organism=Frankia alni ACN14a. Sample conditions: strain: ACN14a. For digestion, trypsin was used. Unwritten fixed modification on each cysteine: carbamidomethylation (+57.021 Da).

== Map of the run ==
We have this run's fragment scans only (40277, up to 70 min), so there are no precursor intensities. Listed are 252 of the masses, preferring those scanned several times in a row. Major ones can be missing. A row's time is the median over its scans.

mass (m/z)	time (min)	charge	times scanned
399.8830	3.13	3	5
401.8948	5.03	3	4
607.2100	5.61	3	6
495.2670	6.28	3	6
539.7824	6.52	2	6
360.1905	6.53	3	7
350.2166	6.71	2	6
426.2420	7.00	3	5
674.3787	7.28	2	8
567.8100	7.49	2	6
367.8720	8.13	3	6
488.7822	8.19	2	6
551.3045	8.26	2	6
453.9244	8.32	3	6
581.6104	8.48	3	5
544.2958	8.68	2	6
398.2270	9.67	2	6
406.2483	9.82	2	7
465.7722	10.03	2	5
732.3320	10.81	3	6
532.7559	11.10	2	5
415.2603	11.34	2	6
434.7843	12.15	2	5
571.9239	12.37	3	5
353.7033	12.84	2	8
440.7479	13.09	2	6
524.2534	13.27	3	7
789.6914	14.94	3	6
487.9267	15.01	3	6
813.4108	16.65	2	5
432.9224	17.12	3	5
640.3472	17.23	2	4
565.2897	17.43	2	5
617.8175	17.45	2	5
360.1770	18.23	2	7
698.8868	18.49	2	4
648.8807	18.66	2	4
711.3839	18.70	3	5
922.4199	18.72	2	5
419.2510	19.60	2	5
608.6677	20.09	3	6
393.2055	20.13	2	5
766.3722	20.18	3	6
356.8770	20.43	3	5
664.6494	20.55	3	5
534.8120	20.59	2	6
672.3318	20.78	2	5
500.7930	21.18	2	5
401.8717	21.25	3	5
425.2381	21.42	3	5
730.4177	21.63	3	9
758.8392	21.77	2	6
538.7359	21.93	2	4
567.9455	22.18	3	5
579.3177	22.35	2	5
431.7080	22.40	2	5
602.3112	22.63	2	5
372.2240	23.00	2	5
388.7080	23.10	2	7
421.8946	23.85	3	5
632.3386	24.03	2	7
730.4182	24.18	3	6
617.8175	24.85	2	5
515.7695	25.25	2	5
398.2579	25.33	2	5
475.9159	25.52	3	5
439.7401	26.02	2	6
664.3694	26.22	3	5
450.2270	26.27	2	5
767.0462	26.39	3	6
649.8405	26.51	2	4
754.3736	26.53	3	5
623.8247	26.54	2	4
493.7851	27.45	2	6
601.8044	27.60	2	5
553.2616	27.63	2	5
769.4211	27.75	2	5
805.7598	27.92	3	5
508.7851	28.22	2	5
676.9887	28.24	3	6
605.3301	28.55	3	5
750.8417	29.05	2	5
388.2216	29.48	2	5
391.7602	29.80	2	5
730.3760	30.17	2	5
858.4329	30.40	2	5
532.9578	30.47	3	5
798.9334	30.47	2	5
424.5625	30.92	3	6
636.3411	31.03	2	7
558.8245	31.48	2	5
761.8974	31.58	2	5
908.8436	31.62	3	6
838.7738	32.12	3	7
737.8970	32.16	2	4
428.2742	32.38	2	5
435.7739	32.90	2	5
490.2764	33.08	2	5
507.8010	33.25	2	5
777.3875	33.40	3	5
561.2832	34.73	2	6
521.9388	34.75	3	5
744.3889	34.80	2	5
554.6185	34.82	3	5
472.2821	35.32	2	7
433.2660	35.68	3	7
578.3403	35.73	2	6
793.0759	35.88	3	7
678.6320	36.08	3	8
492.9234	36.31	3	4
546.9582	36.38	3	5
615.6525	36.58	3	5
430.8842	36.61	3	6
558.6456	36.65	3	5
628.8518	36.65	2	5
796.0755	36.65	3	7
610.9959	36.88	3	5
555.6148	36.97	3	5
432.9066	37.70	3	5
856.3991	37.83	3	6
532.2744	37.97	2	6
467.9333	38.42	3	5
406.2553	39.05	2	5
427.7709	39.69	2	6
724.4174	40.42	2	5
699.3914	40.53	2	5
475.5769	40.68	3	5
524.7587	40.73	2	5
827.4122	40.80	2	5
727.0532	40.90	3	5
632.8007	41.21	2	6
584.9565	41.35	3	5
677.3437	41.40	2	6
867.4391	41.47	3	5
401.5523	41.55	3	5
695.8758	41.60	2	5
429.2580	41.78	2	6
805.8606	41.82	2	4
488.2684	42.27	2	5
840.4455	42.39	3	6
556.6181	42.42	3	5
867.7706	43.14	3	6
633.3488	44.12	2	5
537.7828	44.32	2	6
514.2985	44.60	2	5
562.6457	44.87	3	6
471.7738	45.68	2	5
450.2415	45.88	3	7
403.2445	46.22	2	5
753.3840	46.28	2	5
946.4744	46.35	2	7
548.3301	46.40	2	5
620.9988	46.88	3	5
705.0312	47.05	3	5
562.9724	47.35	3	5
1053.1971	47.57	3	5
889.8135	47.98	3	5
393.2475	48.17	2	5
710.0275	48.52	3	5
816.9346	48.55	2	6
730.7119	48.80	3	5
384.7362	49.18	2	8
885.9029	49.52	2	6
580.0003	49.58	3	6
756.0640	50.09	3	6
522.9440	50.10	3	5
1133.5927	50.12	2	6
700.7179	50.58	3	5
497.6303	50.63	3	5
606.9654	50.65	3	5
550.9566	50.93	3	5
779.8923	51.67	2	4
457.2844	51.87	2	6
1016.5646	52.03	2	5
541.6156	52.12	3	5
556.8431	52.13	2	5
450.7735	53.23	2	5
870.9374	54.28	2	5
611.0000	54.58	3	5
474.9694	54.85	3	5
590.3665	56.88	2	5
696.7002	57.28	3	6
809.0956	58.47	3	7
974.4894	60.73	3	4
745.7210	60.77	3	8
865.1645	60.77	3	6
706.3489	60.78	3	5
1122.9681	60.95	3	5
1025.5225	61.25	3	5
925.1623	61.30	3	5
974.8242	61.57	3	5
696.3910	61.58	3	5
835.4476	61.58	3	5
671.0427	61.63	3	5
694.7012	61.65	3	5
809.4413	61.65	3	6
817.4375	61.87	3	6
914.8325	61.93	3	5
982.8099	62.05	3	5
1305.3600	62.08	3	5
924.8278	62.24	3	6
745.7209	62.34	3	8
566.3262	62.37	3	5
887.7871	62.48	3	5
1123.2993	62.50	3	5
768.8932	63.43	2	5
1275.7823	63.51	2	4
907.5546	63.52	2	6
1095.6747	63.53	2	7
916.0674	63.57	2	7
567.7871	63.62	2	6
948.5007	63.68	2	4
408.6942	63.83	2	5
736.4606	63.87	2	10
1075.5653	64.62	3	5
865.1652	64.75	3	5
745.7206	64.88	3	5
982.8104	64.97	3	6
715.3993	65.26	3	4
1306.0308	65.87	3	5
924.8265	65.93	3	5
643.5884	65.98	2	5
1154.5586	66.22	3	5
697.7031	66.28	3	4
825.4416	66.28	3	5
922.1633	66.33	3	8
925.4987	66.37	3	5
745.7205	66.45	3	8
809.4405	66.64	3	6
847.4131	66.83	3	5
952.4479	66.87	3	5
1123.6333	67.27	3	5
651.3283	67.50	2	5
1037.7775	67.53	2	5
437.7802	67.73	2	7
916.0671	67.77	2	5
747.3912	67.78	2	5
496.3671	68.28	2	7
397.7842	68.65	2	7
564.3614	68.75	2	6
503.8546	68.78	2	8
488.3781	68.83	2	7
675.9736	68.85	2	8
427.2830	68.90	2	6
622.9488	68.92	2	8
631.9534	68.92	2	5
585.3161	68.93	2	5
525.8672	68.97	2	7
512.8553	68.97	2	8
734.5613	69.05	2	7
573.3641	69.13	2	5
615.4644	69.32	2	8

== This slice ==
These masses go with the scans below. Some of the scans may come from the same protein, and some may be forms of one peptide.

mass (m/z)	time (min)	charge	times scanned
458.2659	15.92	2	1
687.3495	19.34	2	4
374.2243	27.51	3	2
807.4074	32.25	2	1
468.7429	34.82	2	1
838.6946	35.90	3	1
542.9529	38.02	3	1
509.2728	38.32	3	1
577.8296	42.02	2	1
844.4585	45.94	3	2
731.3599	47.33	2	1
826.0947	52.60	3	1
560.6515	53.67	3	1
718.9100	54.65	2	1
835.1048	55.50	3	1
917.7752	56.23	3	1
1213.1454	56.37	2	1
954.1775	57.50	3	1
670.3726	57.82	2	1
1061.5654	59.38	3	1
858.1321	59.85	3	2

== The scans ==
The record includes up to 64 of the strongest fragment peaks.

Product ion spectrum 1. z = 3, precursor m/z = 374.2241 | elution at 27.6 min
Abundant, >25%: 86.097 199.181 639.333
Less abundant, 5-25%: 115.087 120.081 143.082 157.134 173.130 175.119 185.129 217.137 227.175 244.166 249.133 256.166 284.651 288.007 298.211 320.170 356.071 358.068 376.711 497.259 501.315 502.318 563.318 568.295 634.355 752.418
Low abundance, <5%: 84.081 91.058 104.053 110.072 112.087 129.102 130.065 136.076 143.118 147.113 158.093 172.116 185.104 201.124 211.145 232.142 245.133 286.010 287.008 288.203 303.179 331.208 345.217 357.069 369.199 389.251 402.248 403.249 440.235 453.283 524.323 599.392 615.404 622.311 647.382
Assignments: imm(L/I) = 86.097, imm(H) = 110.072, imm(R-NH3) = 112.087, a(2) = 115.087, b(2) = 143.082, int. AI-CO = 157.134, y(1)-NH3 = 158.093, y(1) = 175.119, y(3) 2+ = 185.104, int. AI = 185.129, int. IL-CO = 199.181, int. IL = 227.175, y(2) = 232.142, y(5) 2+ = 249.133, b(3) = 256.166, y(6) 2+ = 284.651, int. AIL = 298.211, y(7) 2+ = 320.170, y(3) = 369.199, y(8) 2+ = 376.711, y(4) = 440.235, y(5) = 497.259, y(6) = 568.295, y(7)-NH3 = 622.311, y(7) = 639.333, y(8) = 752.418
ID: AAILLAAGAHGR
Conf.: high, 99%
Protein: Citrate lyase beta chain (PRO-3S)-CITE (CITRASE) (CITRATASE) (CITRITASE) (CITRIDESMOLASE) (CITRASE ALDOLASE) (citE, Q0RL44)

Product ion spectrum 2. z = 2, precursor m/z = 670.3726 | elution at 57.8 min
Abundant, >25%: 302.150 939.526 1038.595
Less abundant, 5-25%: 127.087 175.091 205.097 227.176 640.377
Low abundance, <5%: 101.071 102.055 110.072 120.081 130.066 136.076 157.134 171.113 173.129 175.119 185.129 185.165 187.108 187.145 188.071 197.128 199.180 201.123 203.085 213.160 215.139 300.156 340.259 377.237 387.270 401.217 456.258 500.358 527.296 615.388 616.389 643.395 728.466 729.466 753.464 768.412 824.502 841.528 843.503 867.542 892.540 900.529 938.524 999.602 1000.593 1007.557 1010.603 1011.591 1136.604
Assignments: imm(E) = 102.055, int. AL-CO = 157.134, int. AL = 185.129, int. VP = 197.128, int. LL-CO = 199.180, y(1) = 205.097, int. LL = 227.176, int. VEA = 300.156, y(2) = 302.150, b(7) 2+ = 377.237, y(3) = 401.217, b(4) = 456.258, b(5) = 527.296, b(6) = 640.377, b(7) = 753.464, b(8) = 824.502, b(9) = 939.526, a(10) = 1010.603, b(10) = 1038.595
ID: ARVEALLADVPW
Conf.: high, 99%
Protein: Short chain dehydrogenase (FRAAL3052, Q0RLA9)
Another precursor seems to contribute: AMEDYIDILVR/2 at m/z 669.34, with y(1) = 175.119, b(2) = 203.085, y(3) = 387.270, y(4) = 500.358, y(5) = 615.388, y(6) = 728.466

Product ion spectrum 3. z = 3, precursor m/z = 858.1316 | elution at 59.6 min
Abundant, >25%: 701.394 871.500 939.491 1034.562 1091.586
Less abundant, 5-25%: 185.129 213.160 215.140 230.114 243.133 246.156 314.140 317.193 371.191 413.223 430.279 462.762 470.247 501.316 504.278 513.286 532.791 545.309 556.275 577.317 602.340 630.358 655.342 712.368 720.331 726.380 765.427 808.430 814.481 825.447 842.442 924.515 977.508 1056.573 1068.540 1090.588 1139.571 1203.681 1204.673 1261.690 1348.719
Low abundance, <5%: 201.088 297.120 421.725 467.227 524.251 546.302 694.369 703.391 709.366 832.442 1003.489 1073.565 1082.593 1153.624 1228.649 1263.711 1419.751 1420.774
Assignments: int. LA = 185.129, int. AE = 201.088, a(2) = 215.140, int. TGA = 230.114, b(2) = 243.133, y(2) = 246.156, y(3) = 317.193, b(3) = 371.191, y(4) = 430.279, y(5) = 501.316, y(11) 2+ = 546.302, b(5) = 556.275, y(6) = 630.358, b(6) = 655.342, y(7) = 701.394, b(7) = 726.380, b(8)-NH3 = 808.430, y(8) = 814.481, b(8) = 825.447, y(9) = 871.500, b(9) = 924.515, y(10) = 1034.562, y(11)-H2O = 1073.565, b(11) = 1082.593, y(11) = 1091.586, b(12) = 1153.624, y(12) = 1204.673, y(13) = 1261.690, y(14) = 1348.719, y(15) = 1419.751
ID: IEQGQVAVVTGAASGIGYGLAEALAAR
Conf.: high, 99%
Protein: Short chain dehydrogenase (FRAAL3052, Q0RLA9)

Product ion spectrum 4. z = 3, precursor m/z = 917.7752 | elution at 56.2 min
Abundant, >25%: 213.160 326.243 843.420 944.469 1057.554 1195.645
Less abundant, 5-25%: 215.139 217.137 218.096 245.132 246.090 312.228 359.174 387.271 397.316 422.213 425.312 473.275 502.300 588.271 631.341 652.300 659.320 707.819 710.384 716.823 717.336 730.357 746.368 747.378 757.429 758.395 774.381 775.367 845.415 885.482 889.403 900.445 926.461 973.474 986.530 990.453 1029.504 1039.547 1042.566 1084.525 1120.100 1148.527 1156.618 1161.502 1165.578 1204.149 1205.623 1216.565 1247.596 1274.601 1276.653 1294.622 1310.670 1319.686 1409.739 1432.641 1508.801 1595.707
Assignments: int. VL = 213.160, int. LT = 215.139, a(2) = 217.137, b(2) = 245.132, y(7) 2+ = 422.213, y(4) = 502.300, y(5) = 631.341, b(12) 2+ = 652.300, b(5) = 659.320, b(13)-H2O 2+ = 707.819, b(13) 2+ = 716.823, b(6) = 730.357, y(6) = 746.368, y(7) = 843.420, y(8)-H2O = 926.461, y(8) = 944.469, b(8) = 973.474, y(9)-H2O = 1039.547, y(9) = 1057.554, y(10) = 1156.618, b(11) = 1216.565, y(11) = 1319.686, b(13) = 1432.641, b(14) = 1595.707
ID: MLLDWADKGADSEYVLTPDEVVER
Conf.: high, 99%
Protein: Thioredoxin domain-containing protein (FRAAL5494, Q0REI3)

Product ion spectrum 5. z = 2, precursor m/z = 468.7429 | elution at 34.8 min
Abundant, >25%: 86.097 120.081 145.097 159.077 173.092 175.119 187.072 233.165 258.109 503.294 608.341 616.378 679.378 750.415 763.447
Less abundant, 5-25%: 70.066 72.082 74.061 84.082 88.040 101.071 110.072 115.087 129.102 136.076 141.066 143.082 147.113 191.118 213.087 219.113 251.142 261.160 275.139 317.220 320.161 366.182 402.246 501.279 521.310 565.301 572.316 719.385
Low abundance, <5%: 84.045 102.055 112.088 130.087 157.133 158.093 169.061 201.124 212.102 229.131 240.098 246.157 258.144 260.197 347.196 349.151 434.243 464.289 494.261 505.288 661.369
Assignments: imm(K-NH3) = 84.082, imm(L/I) = 86.097, a(1) = 88.040, int. AA-CO = 115.087, imm(F) = 120.081, y(1)-H2O = 129.102, y(1)-NH3 = 130.087, int. AA = 143.082, y(1) = 147.113, a(2) = 159.077, b(2)-H2O = 169.061, b(2) = 187.072, b(3)-H2O = 240.098, b(3) = 258.109, y(2) = 260.197, y(5) 2+ = 261.160, y(3) = 317.220, int. SGFG = 349.151, y(4) = 464.289, y(5) = 521.310, y(6) = 608.341, y(7)-H2O = 661.369, y(7) = 679.378, y(8) = 750.415
ID: DAAASGFGLK
Conf.: high, 99%
Protein: Citrate lyase beta chain (PRO-3S)-CITE (CITRASE) (CITRATASE) (CITRITASE) (CITRIDESMOLASE) (CITRASE ALDOLASE) (citE, Q0RL44)
Another precursor seems to contribute: TAFITGVAR/2 at m/z 468.27, with b(2) = 173.092, y(1) = 175.119, y(2) = 246.157, b(3) = 320.161, y(4) = 402.246, y(5) = 503.294, y(6) = 616.378, y(7) = 763.447

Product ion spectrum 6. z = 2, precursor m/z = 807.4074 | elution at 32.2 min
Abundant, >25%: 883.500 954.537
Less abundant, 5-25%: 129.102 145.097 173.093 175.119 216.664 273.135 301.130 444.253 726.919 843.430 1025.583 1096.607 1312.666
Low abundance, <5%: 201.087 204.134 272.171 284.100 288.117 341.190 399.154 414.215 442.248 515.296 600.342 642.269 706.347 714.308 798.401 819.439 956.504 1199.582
Assignments: a(2) = 145.097, b(2) = 173.093, y(1) = 175.119, int. AE = 201.087, int. TDA = 288.117, y(9) 2+ = 442.248, y(4) = 444.253, y(5) = 515.296, b(7)-H2O = 642.269, p-H2O 2+ = 798.401, y(9) = 883.500, y(10) = 954.537, y(11) = 1025.583, y(12) = 1096.607, y(14) = 1312.666
ID: TAETDAAAPASLAPTAR
Conf.: high, 99%
Protein: Uncharacterized protein (FRAAL0878, Q0RSB8)

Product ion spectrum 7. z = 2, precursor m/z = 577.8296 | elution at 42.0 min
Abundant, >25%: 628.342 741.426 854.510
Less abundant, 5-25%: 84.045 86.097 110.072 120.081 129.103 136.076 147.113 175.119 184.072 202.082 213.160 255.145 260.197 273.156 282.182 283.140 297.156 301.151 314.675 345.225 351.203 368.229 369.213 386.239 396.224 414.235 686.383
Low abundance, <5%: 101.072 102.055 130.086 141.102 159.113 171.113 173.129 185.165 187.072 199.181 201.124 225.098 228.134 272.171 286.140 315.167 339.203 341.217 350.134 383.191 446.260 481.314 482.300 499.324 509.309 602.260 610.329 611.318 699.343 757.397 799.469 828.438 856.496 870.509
Assignments: imm(L/I) = 86.097, int. VA = 171.113, y(1) = 175.119, b(3)-H2O = 184.072, int. VL-CO = 185.165, int. AD = 187.072, b(3) = 202.082, int. VL = 213.160, a(4) = 273.156, int. LPA = 282.182, b(4)-H2O = 283.140, int. ADV = 286.140, b(4) = 301.151, y(6) 2+ = 314.675, y(3) = 345.225, int. PADV = 383.191, a(5) = 386.239, b(5)-H2O = 396.224, b(5) = 414.235, b(6)-H2O = 509.309, y(6)-H2O = 610.329, y(6)-NH3 = 611.318, y(6) = 628.342, y(7) = 741.426, y(8) = 854.510
ID: GGSVLLPADVAR
Conf.: high, 99%
Protein: Short chain dehydrogenase (FRAAL3052, Q0RLA9)

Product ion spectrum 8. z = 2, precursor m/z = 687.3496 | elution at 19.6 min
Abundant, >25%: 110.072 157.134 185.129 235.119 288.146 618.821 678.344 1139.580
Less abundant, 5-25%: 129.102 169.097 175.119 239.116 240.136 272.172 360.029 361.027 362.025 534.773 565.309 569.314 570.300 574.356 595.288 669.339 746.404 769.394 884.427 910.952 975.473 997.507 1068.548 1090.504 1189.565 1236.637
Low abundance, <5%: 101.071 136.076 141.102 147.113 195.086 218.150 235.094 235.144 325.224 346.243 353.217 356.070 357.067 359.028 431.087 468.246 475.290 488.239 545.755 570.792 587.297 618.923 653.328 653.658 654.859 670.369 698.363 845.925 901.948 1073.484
Assignments: imm(H) = 110.072, int. PA-CO = 141.102, int. PA = 169.097, y(1) = 175.119, b(2) = 235.119, int. PAA = 240.136, b(3)-H2O = 288.146, int. PAAI = 353.217, int. PAAID = 468.246, y(10) 2+ = 534.773, y(5) = 569.314, y(11) 2+ = 570.300, b(6)-H2O = 587.297, y(12) 2+ = 618.821, p-H2O 2+ = 678.344, y(6) = 698.363, y(7) = 769.394, y(8) = 884.427, y(9) = 997.507, y(10) = 1068.548, y(11) = 1139.580, y(12) = 1236.637
ID: HPAAIDAEHSLGR
Conf.: high, 99%
Protein: Thioredoxin domain-containing protein (FRAAL5494, Q0REI3)
Another precursor seems to contribute: ALVDNDGDVEKAK/2 at m/z 687.35, with y(1) = 147.113, b(2) = 185.129, y(2) = 218.150, y(3) = 346.243, y(4) = 475.290, y(5) = 574.356, y(7) = 746.404, y(9) = 975.473, y(10) = 1090.504, y(11) = 1189.565

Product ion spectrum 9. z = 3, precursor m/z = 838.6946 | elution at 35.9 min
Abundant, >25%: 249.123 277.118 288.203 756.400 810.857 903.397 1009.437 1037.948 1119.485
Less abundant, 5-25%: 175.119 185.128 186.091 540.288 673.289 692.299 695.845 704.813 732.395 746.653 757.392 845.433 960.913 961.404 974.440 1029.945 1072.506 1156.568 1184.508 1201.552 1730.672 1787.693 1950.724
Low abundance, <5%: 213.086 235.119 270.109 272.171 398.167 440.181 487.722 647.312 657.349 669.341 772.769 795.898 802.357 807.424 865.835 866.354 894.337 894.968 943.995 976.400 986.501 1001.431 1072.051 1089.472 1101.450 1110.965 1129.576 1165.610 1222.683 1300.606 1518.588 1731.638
Assignments: y(1) = 175.119, int. PD = 213.086, a(2) = 249.123, int. GPD = 270.109, b(2) = 277.118, y(2) = 288.203, int. PDGQ = 398.167, b(3) = 440.181, y(8) 2+ = 487.722, y(4) = 540.288, y(18) 3+ = 692.299, y(11) 2+ = 704.813, y(19) 3+ = 746.653, y(13) 2+ = 810.857, y(15) 2+ = 903.397, y(16) 2+ = 960.913, y(8) = 974.440, y(17) 2+ = 1009.437, y(18) 2+ = 1037.948, y(9) = 1089.472, y(19)-NH3 2+ = 1110.965, y(19) 2+ = 1119.485
ID: FEYGPDGQPDRYDSSMEHDLR
Conf.: high, 99%
Protein: Thioredoxin domain-containing protein (FRAAL5494, Q0REI3)

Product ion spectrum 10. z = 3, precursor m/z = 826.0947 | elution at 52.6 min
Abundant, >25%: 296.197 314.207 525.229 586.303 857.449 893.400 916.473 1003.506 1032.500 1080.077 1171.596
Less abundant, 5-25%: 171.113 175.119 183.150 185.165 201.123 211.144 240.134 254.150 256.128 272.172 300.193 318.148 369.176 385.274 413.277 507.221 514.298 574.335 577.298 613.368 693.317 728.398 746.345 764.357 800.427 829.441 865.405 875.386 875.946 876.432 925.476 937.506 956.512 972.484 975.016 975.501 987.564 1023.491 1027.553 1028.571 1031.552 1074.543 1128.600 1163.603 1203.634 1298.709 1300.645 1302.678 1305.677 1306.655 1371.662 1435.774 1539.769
Assignments: b(2) = 171.113, y(1) = 175.119, b(3)-CH4SO = 254.150, b(3) = 318.148, int. PEAA = 369.176, y(6) = 574.335, y(8) = 800.427, y(9) = 857.449, y(18) 2+ = 875.946, y(19)-H2O 2+ = 916.473, y(19) 2+ = 925.476, y(10) = 956.512, y(20) 2+ = 975.016, y(11) = 1027.553, y(21) 2+ = 1031.552, y(22) 2+ = 1080.077, y(12) = 1128.600, y(14) = 1298.709, y(15) = 1435.774
ID: LGM[Oxidation]PLVVDAEHGLTAVGPEAAVTGR
Conf.: fairly high, 90%
Protein: Thioredoxin domain-containing protein (FRAAL5494, Q0REI3)
Another precursor seems to contribute: ISLVPGSGPEPAAEPASSTDVELPR/3 at m/z 826.09, with b(2) = 201.123, y(2) = 272.172, b(3) = 314.207, b(4) = 413.277, y(4) = 514.298, y(5) = 613.368, y(6) = 728.398, y(7) = 829.441, b(10) = 937.506, y(9) = 1003.506, y(10) = 1074.543, y(11) = 1171.596, y(12) = 1300.645, b(14) = 1305.677, y(15) = 1539.769

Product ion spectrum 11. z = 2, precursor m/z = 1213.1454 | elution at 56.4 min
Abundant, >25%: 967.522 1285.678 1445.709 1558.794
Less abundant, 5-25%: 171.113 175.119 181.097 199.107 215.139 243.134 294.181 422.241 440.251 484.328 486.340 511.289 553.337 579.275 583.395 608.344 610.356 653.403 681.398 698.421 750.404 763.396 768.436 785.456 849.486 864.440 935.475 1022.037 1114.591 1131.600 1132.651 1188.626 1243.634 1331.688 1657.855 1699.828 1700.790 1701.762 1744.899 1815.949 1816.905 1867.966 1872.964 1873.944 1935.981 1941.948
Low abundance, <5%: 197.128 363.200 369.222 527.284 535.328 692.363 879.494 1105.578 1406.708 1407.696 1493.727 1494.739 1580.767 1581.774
Assignments: b(2) = 171.113, y(1) = 175.119, int. PT-H2O = 181.097, int. PV = 197.128, int. PT = 199.107, int. TL = 215.139, y(3) = 363.200, b(5)-H2O = 422.241, b(5) = 440.251, int. PTLGAS = 527.284, b(6)-H2O = 535.328, b(6) = 553.337, y(5) = 579.275, b(7) = 610.356, a(8) = 653.403, b(8) = 681.398, y(6) = 692.363, y(7) = 763.396, b(9) = 768.436, b(10)-H2O = 849.486, y(8) = 864.440, y(9) = 935.475, y(11)-NH3 = 1114.591, y(11) = 1131.600, y(12) = 1188.626, y(13) = 1285.678, y(14) = 1445.709, y(15) = 1558.794, y(16) = 1657.855, y(17) = 1744.899, y(18) = 1815.949, y(19) = 1872.964
ID: AVAPTLGASVLCPGPVATALSETSR
Conf.: high, 99%
Protein: Short chain dehydrogenase (FRAAL3052, Q0RLA9)

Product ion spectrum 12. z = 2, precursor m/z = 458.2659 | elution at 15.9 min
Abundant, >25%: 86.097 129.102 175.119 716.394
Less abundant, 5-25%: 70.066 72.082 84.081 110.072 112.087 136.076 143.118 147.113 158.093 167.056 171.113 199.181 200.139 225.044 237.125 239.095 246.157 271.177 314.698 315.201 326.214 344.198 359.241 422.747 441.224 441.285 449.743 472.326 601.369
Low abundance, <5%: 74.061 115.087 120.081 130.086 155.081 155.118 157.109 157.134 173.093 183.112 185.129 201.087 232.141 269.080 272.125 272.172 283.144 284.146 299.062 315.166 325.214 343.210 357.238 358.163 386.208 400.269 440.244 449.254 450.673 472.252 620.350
Assignments: imm(K-NH3) = 84.081, imm(L/I) = 86.097, imm(R-NH3) = 112.087, y(1)-H2O = 157.109, y(1)-NH3 = 158.093, y(1) = 175.119, b(2)-NH3 = 183.112, b(2) = 200.139, y(2) = 246.157, b(3) = 315.166, int. DEL = 358.163, y(3) = 359.241, y(7) 2+ = 422.747, y(4) = 472.326, y(5) = 601.369, y(6) = 716.394
ID: AKDELIAR
Conf.: high, 99%
Protein: histidine kinase (FRAAL5907, Q0RDD7)

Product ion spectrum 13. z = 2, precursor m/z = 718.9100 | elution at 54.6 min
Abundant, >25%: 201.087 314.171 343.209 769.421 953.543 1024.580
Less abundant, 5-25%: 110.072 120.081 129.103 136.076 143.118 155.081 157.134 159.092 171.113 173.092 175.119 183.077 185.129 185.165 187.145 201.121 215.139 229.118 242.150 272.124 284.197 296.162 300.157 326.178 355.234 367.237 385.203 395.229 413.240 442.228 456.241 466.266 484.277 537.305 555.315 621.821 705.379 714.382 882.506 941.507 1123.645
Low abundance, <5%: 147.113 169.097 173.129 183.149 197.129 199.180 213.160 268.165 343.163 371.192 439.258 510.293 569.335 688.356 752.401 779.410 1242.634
Assignments: int. VA-CO = 143.118, int. AL-CO = 157.134, int. PA = 169.097, int. VA = 171.113, a(2) = 173.092, y(1) = 175.119, b(2)-H2O = 183.077, int. AL = 185.129, int. LV-CO = 185.165, int. TL-CO = 187.145, int. TL-H2O = 197.129, b(2) = 201.087, int. LV = 213.160, int. TL = 215.139, int. LD = 229.118, int. VAA = 242.150, int. ALV = 284.197, b(3)-H2O = 296.162, b(3) = 314.171, y(3) = 343.209, int. ALVA = 355.234, b(4)-H2O = 395.229, b(4) = 413.240, b(5)-H2O = 466.266, b(5) = 484.277, b(6)-H2O = 537.305, b(6) = 555.315, y(7)-NH3 = 752.401, y(7) = 769.421, y(8) = 882.506, y(9) = 953.543, y(10) = 1024.580, y(11) = 1123.645
ID: EALVAALPTLDPAR
Conf.: high, 99%
Protein: Citrate lyase beta chain (PRO-3S)-CITE (CITRASE) (CITRATASE) (CITRITASE) (CITRIDESMOLASE) (CITRASE ALDOLASE) (citE, Q0RL44)

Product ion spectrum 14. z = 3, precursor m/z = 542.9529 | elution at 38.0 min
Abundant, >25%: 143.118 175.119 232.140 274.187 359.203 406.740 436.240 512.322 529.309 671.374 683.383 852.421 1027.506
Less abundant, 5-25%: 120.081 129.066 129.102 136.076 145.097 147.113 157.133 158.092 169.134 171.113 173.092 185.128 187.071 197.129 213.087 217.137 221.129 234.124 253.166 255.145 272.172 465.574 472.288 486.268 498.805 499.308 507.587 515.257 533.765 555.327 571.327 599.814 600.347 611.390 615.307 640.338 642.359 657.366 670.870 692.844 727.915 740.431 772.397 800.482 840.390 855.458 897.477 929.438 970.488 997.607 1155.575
Assignments: y(1)-NH3 = 158.092, y(1) = 175.119, b(2)-NH3 = 253.166, y(2)-NH3 = 255.145, y(2) = 272.172, y(3) = 359.203, y(4) = 472.288, b(4) = 512.322, y(5) = 529.309, y(6) = 600.347, b(5) = 611.390, y(7)-NH3 = 640.338, y(7) = 657.366, b(6) = 740.431, y(8) = 772.397, b(7) = 855.458, b(8) = 970.488, b(9) = 1027.506, b(11) = 1155.575
ID: IRIEVEDDGAGLSPR
Conf.: high, 99%
Protein: histidine kinase (FRAAL5907, Q0RDD7)

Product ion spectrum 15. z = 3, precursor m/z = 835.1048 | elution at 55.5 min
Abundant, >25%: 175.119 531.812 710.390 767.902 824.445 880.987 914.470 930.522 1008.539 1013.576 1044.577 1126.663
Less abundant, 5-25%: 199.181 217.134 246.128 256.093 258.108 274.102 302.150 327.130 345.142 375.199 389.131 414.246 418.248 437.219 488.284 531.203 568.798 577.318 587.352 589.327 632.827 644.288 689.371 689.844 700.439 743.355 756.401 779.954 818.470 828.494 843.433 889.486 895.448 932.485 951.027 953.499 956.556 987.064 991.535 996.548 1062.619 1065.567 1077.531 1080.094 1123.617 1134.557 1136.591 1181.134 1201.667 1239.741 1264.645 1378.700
Assignments: y(1) = 175.119, int. ADS-H2O = 256.093, b(3) = 258.108, int. ADS = 274.102, b(4)-H2O = 327.130, b(4) = 345.142, int. DSAD = 389.131, y(4) = 414.246, y(8) 2+ = 418.248, b(6) = 531.203, y(11) 2+ = 531.812, y(12) 2+ = 589.327, b(7) = 644.288, y(14) 2+ = 710.390, b(8) = 743.355, y(15) 2+ = 767.902, y(8)-NH3 = 818.470, y(16) 2+ = 824.445, y(17) 2+ = 880.987, y(18) 2+ = 930.522, y(19) 2+ = 987.064, y(20) 2+ = 1044.577, y(11) = 1062.619, y(21) 2+ = 1080.094, y(22) 2+ = 1123.617, y(23) 2+ = 1181.134
ID: AADSADLVILDLEDGVAPPARPAAR
Conf.: fairly high, 90%
Protein: Citrate lyase beta chain (PRO-3S)-CITE (CITRASE) (CITRATASE) (CITRITASE) (CITRIDESMOLASE) (CITRASE ALDOLASE) (citE, Q0RL44)

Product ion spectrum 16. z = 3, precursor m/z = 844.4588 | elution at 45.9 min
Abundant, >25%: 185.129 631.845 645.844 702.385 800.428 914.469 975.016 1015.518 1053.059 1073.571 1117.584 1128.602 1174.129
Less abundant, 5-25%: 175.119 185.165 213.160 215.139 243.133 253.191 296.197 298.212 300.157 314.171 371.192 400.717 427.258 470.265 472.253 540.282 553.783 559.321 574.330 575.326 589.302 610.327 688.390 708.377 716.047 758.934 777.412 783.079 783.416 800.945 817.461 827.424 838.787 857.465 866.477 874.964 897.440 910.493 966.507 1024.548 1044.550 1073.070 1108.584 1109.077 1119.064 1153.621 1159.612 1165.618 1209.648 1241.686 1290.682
Assignments: y(1) = 175.119, b(2) = 185.129, int. LT = 215.139, int. LE = 243.133, b(3) = 298.212, int. LEG = 300.157, int. ALE = 314.171, int. ALEG = 371.192, y(8) 2+ = 400.717, b(4) = 427.258, y(6) = 574.330, b(12) 2+ = 645.844, b(13) 2+ = 702.385, b(14) 2+ = 758.934, y(8) = 800.428, b(15)-NH3 2+ = 800.945, y(15) 2+ = 817.461, p-NH3 3+ = 838.787, b(16)-H2O 2+ = 857.465, b(16) 2+ = 866.477, y(9)-NH3 = 897.440, y(17) 2+ = 910.493, y(9) = 914.469, y(18)-NH3 2+ = 966.507, y(18) 2+ = 975.016, y(10) = 1015.518, y(19) 2+ = 1024.548, y(20)-NH3 2+ = 1044.550, y(20) 2+ = 1053.059, y(21)-H2O 2+ = 1108.584, y(21)-NH3 2+ = 1109.077, y(21) 2+ = 1117.584, y(11) = 1128.602, b(11) = 1153.621, y(22)-NH3 2+ = 1165.618, y(22) 2+ = 1174.129, y(23) 2+ = 1209.648, y(12) = 1241.686, b(12) = 1290.682
ID: IALEGVEADRVHILTNPETAAGVR
Conf.: high, 99%
Protein: Short chain dehydrogenase (FRAAL3052, Q0RLA9)

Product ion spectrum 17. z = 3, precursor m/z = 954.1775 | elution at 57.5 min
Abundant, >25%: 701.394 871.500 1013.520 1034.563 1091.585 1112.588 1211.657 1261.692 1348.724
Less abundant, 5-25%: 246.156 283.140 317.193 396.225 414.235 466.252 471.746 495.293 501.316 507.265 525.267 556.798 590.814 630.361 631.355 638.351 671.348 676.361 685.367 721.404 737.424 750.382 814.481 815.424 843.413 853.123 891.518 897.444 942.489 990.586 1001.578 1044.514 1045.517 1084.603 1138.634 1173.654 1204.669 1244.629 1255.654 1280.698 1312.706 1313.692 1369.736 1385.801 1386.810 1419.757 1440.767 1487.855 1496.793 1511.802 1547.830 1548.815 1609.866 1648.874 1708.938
Assignments: y(2) = 246.156, y(3) = 317.193, b(8) 2+ = 471.746, y(5) = 501.316, b(9) 2+ = 507.265, b(10) 2+ = 556.798, y(6) = 630.361, y(13) 2+ = 631.355, b(13)-H2O 2+ = 676.361, b(13) 2+ = 685.367, y(7) = 701.394, y(8) = 814.481, a(7) = 815.424, b(7) = 843.413, y(9) = 871.500, b(8) = 942.489, b(9) = 1013.520, y(10) = 1034.563, y(11) = 1091.585, b(10) = 1112.588, y(12) = 1204.669, b(11) = 1211.657, y(13) = 1261.692, b(12) = 1312.706, y(14) = 1348.724, b(13) = 1369.736, y(15) = 1419.757, b(14) = 1440.767, b(15) = 1511.802, y(17) = 1547.830, y(18) = 1648.874
ID: MRIEQGQVAVVTGAASGIGYGLAEALAAR with an M+1 precursor
Conf.: high, 99%
Protein: Short chain dehydrogenase (FRAAL3052, Q0RLA9)

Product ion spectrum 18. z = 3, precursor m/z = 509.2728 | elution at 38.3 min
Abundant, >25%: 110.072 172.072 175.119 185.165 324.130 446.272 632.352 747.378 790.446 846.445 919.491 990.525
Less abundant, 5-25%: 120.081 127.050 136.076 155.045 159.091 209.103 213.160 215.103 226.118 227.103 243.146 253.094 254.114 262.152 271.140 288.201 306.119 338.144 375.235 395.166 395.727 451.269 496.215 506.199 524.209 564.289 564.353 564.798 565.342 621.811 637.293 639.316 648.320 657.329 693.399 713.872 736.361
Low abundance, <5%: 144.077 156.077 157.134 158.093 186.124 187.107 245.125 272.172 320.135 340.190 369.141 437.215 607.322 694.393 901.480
Assignments: imm(H) = 110.072, imm(Y) = 136.076, y(1)-NH3 = 158.093, y(1) = 175.119, a(2) = 185.165, b(2) = 213.160, y(2) = 288.201, int. HAE-H2O = 320.135, int. ADH = 324.130, int. HAE = 338.144, int. PEL = 340.190, int. ADHA = 395.166, y(6) 2+ = 395.727, int. IADH = 437.215, y(3) = 451.269, y(4) = 564.353, b(6) = 607.322, y(10) 2+ = 621.811, y(11)-H2O 2+ = 648.320, y(11) 2+ = 657.329, y(5) = 693.399, y(12) 2+ = 713.872, b(7) = 736.361, y(6) = 790.446, y(7)-H2O = 901.480, y(7) = 919.491, y(8) = 990.525
ID: VIADHAEPELYLR
Conf.: high, 99%
Protein: Thioredoxin domain-containing protein (FRAAL5494, Q0REI3)

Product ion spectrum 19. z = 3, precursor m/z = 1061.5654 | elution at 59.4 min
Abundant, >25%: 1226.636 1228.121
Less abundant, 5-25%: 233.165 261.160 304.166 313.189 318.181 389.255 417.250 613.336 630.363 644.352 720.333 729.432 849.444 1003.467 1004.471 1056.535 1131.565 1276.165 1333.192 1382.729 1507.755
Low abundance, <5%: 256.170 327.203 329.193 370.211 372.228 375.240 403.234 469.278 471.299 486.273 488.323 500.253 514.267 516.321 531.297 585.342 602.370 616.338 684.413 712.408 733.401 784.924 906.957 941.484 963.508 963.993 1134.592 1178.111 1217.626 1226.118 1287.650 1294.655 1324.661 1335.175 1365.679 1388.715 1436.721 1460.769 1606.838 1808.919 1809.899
Assignments: a(2) = 233.165, b(2) = 261.160, int. FGV = 304.166, int. VVN = 313.189, b(3) = 318.181, y(3) = 329.193, int. GVVN = 370.211, a(4) = 389.255, int. FGVV = 403.234, b(4) = 417.250, a(5) = 488.323, int. VWID = 514.267, b(5) = 516.321, a(6) = 602.370, b(6)-NH3 = 613.336, b(6) = 630.363, y(6) = 644.352, b(7)-NH3 = 712.408, b(7) = 729.432, y(15) 2+ = 784.924, y(16) 2+ = 849.444, y(17) 2+ = 906.957, y(9) = 941.484, y(18) 2+ = 963.508, y(19) 2+ = 1056.535, y(21) 2+ = 1134.592, y(22) 2+ = 1178.111, y(23)-H2O 2+ = 1217.626, y(23) 2+ = 1226.636, y(24) 2+ = 1276.165, y(25)-NH3 2+ = 1324.661, y(25) 2+ = 1333.192, y(26) 2+ = 1382.729, y(28) 2+ = 1460.769
ID: LFGVVNVPSGVWIDEAGMIVRPAEPAFPGR with an M+2 precursor
Conf.: high, 99%
Protein: Thioredoxin domain-containing protein (FRAAL5494, Q0REI3)

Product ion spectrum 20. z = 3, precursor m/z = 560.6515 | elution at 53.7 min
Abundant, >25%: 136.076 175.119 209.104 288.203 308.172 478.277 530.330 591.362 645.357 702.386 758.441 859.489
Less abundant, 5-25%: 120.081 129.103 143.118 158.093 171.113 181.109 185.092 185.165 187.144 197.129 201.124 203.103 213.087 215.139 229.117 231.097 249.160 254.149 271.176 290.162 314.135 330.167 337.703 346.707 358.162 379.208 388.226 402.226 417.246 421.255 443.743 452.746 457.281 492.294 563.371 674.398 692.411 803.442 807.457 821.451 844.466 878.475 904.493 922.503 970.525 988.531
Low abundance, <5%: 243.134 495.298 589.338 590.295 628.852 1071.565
Assignments: int. AV-CO = 143.118, y(1)-NH3 = 158.093, int. AV = 171.113, y(1) = 175.119, a(2) = 181.109, int. LT-CO = 187.144, int. LT-H2O = 197.129, int. LD-CO = 201.124, int. TE-CO = 203.103, b(2) = 209.104, int. TE-H2O = 213.087, int. LT = 215.139, int. LD = 229.117, int. TE = 231.097, int. LE = 243.134, y(2)-NH3 = 271.176, y(2) = 288.203, b(3)-H2O = 290.162, b(3) = 308.172, int. TLD = 330.167, b(7)-H2O 2+ = 337.703, b(7) 2+ = 346.707, int. DLE = 358.162, b(8)-H2O 2+ = 402.226, y(3) = 417.246, b(4) = 421.255, b(9)-H2O 2+ = 452.746, b(5) = 478.277, y(4) = 530.330, a(6) = 563.371, b(6) = 591.362, y(5) = 645.357, b(7)-H2O = 674.398, b(7) = 692.411, y(6) = 758.441, b(8)-H2O = 803.442, b(8) = 821.451, y(7) = 859.489, b(9)-H2O = 904.493, b(9) = 922.503, y(8)-H2O = 970.525, y(8) = 988.531, y(9)-H2O = 1071.565
ID: HAVIGLTETLDLELR
Conf.: high, 99%
Protein: Short chain dehydrogenase (FRAAL3052, Q0RLA9)

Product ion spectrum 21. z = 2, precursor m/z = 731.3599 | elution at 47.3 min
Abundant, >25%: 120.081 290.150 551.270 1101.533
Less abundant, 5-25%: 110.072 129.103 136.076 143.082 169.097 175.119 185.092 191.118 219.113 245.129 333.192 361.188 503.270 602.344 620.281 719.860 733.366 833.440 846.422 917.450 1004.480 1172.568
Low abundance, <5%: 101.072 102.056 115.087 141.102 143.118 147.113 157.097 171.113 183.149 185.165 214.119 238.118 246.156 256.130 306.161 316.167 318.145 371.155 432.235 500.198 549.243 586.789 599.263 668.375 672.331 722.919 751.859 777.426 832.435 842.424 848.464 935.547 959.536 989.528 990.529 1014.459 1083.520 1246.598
Assignments: imm(E) = 102.056, a(2) = 115.087, imm(F) = 120.081, int. AP-CO = 141.102, b(2) = 143.082, int. VA-CO = 143.118, int. PS-CO = 157.097, int. AP = 169.097, int. VA = 171.113, y(1) = 175.119, int. PS = 185.092, int. AF-CO = 191.118, int. AF = 219.113, int. APS-H2O = 238.118, y(2) = 246.156, int. APS = 256.130, b(3) = 290.150, int. FAP = 316.167, a(4) = 333.192, b(4) = 361.188, int. PSAD = 371.155, y(3) = 432.235, int. PSADE = 500.198, y(4) = 503.270, y(10) 2+ = 551.270, y(11) 2+ = 586.789, y(5) = 602.344, y(8) = 917.450, y(9) = 1004.480, y(10)-H2O = 1083.520, y(10) = 1101.533, y(11) = 1172.568
ID: AAFAPSADEVAWAR
Conf.: high, 99%
Protein: Citrate lyase beta chain (PRO-3S)-CITE (CITRASE) (CITRATASE) (CITRITASE) (CITRIDESMOLASE) (CITRASE ALDOLASE) (citE, Q0RL44)

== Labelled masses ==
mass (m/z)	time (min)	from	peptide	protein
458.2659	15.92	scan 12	AKDELIAR	histidine kinase (Q0RDD7)
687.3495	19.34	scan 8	HPAAIDAEHSLGR	Thioredoxin domain-containing protein (Q0REI3)
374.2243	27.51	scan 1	AAILLAAGAHGR	citE
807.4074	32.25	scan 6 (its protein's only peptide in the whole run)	TAETDAAAPASLAPTAR	Uncharacterized protein (Q0RSB8) (rests on one peptide)
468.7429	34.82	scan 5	DAAASGFGLK	citE
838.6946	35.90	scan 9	FEYGPDGQPDRYDSSMEHDLR	Thioredoxin domain-containing protein (Q0REI3)
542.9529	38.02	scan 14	IRIEVEDDGAGLSPR	histidine kinase (Q0RDD7)
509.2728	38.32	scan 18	VIADHAEPELYLR	Thioredoxin domain-containing protein (Q0REI3)
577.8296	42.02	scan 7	GGSVLLPADVAR	Short chain dehydrogenase (Q0RLA9)
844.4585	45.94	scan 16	IALEGVEADRVHILTNPETAAGVR	Short chain dehydrogenase (Q0RLA9)
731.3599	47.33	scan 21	AAFAPSADEVAWAR	citE
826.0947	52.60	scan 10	LGM[Oxidation]PLVVDAEHGLTAVGPEAAVTGR	Thioredoxin domain-containing protein (Q0REI3)
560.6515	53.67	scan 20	HAVIGLTETLDLELR	Short chain dehydrogenase (Q0RLA9)
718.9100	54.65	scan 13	EALVAALPTLDPAR	citE
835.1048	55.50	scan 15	AADSADLVILDLEDGVAPPARPAAR	citE
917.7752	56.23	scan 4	MLLDWADKGADSEYVLTPDEVVER	Thioredoxin domain-containing protein (Q0REI3)
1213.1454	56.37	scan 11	AVAPTLGASVLCPGPVATALSETSR	Short chain dehydrogenase (Q0RLA9)
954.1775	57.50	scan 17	MRIEQGQVAVVTGAASGIGYGLAEALAAR with an M+1 precursor	Short chain dehydrogenase (Q0RLA9)
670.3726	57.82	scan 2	ARVEALLADVPW	Short chain dehydrogenase (Q0RLA9)
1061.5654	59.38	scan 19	LFGVVNVPSGVWIDEAGMIVRPAEPAFPGR with an M+2 precursor	Thioredoxin domain-containing protein (Q0REI3)
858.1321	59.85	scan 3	IEQGQVAVVTGAASGIGYGLAEALAAR	Short chain dehydrogenase (Q0RLA9)

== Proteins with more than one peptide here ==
- Scans 1, 5, 13, 15 and 21: 5 peptides of Citrate lyase beta chain (PRO-3S)-CITE (CITRASE) (CITRATASE) (CITRITASE) (CITRIDESMOLASE) (CITRASE ALDOLASE) (citE, Q0RL44). These scans cover residues 48-86, 190-201, 223-232 and 245-258 of its 300 residues.
- Scans 2, 3, 7, 11, 16, 17 and 20: 7 peptides of Short chain dehydrogenase (FRAAL3052, Q0RLA9). These scans cover residues 1-29, 161-200 and 224-271 of its 271 residues.
- Scans 4, 8, 9, 10, 18 and 19: 6 peptides of Thioredoxin domain-containing protein (FRAAL5494, Q0REI3). These scans cover residues 55-79, 165-207, 256-292 and 346-366 of its 379 residues.
- Scans 12 and 14: 2 peptides of histidine kinase (FRAAL5907, Q0RDD7). These scans cover residues 123-130 and 271-285 of its 589 residues.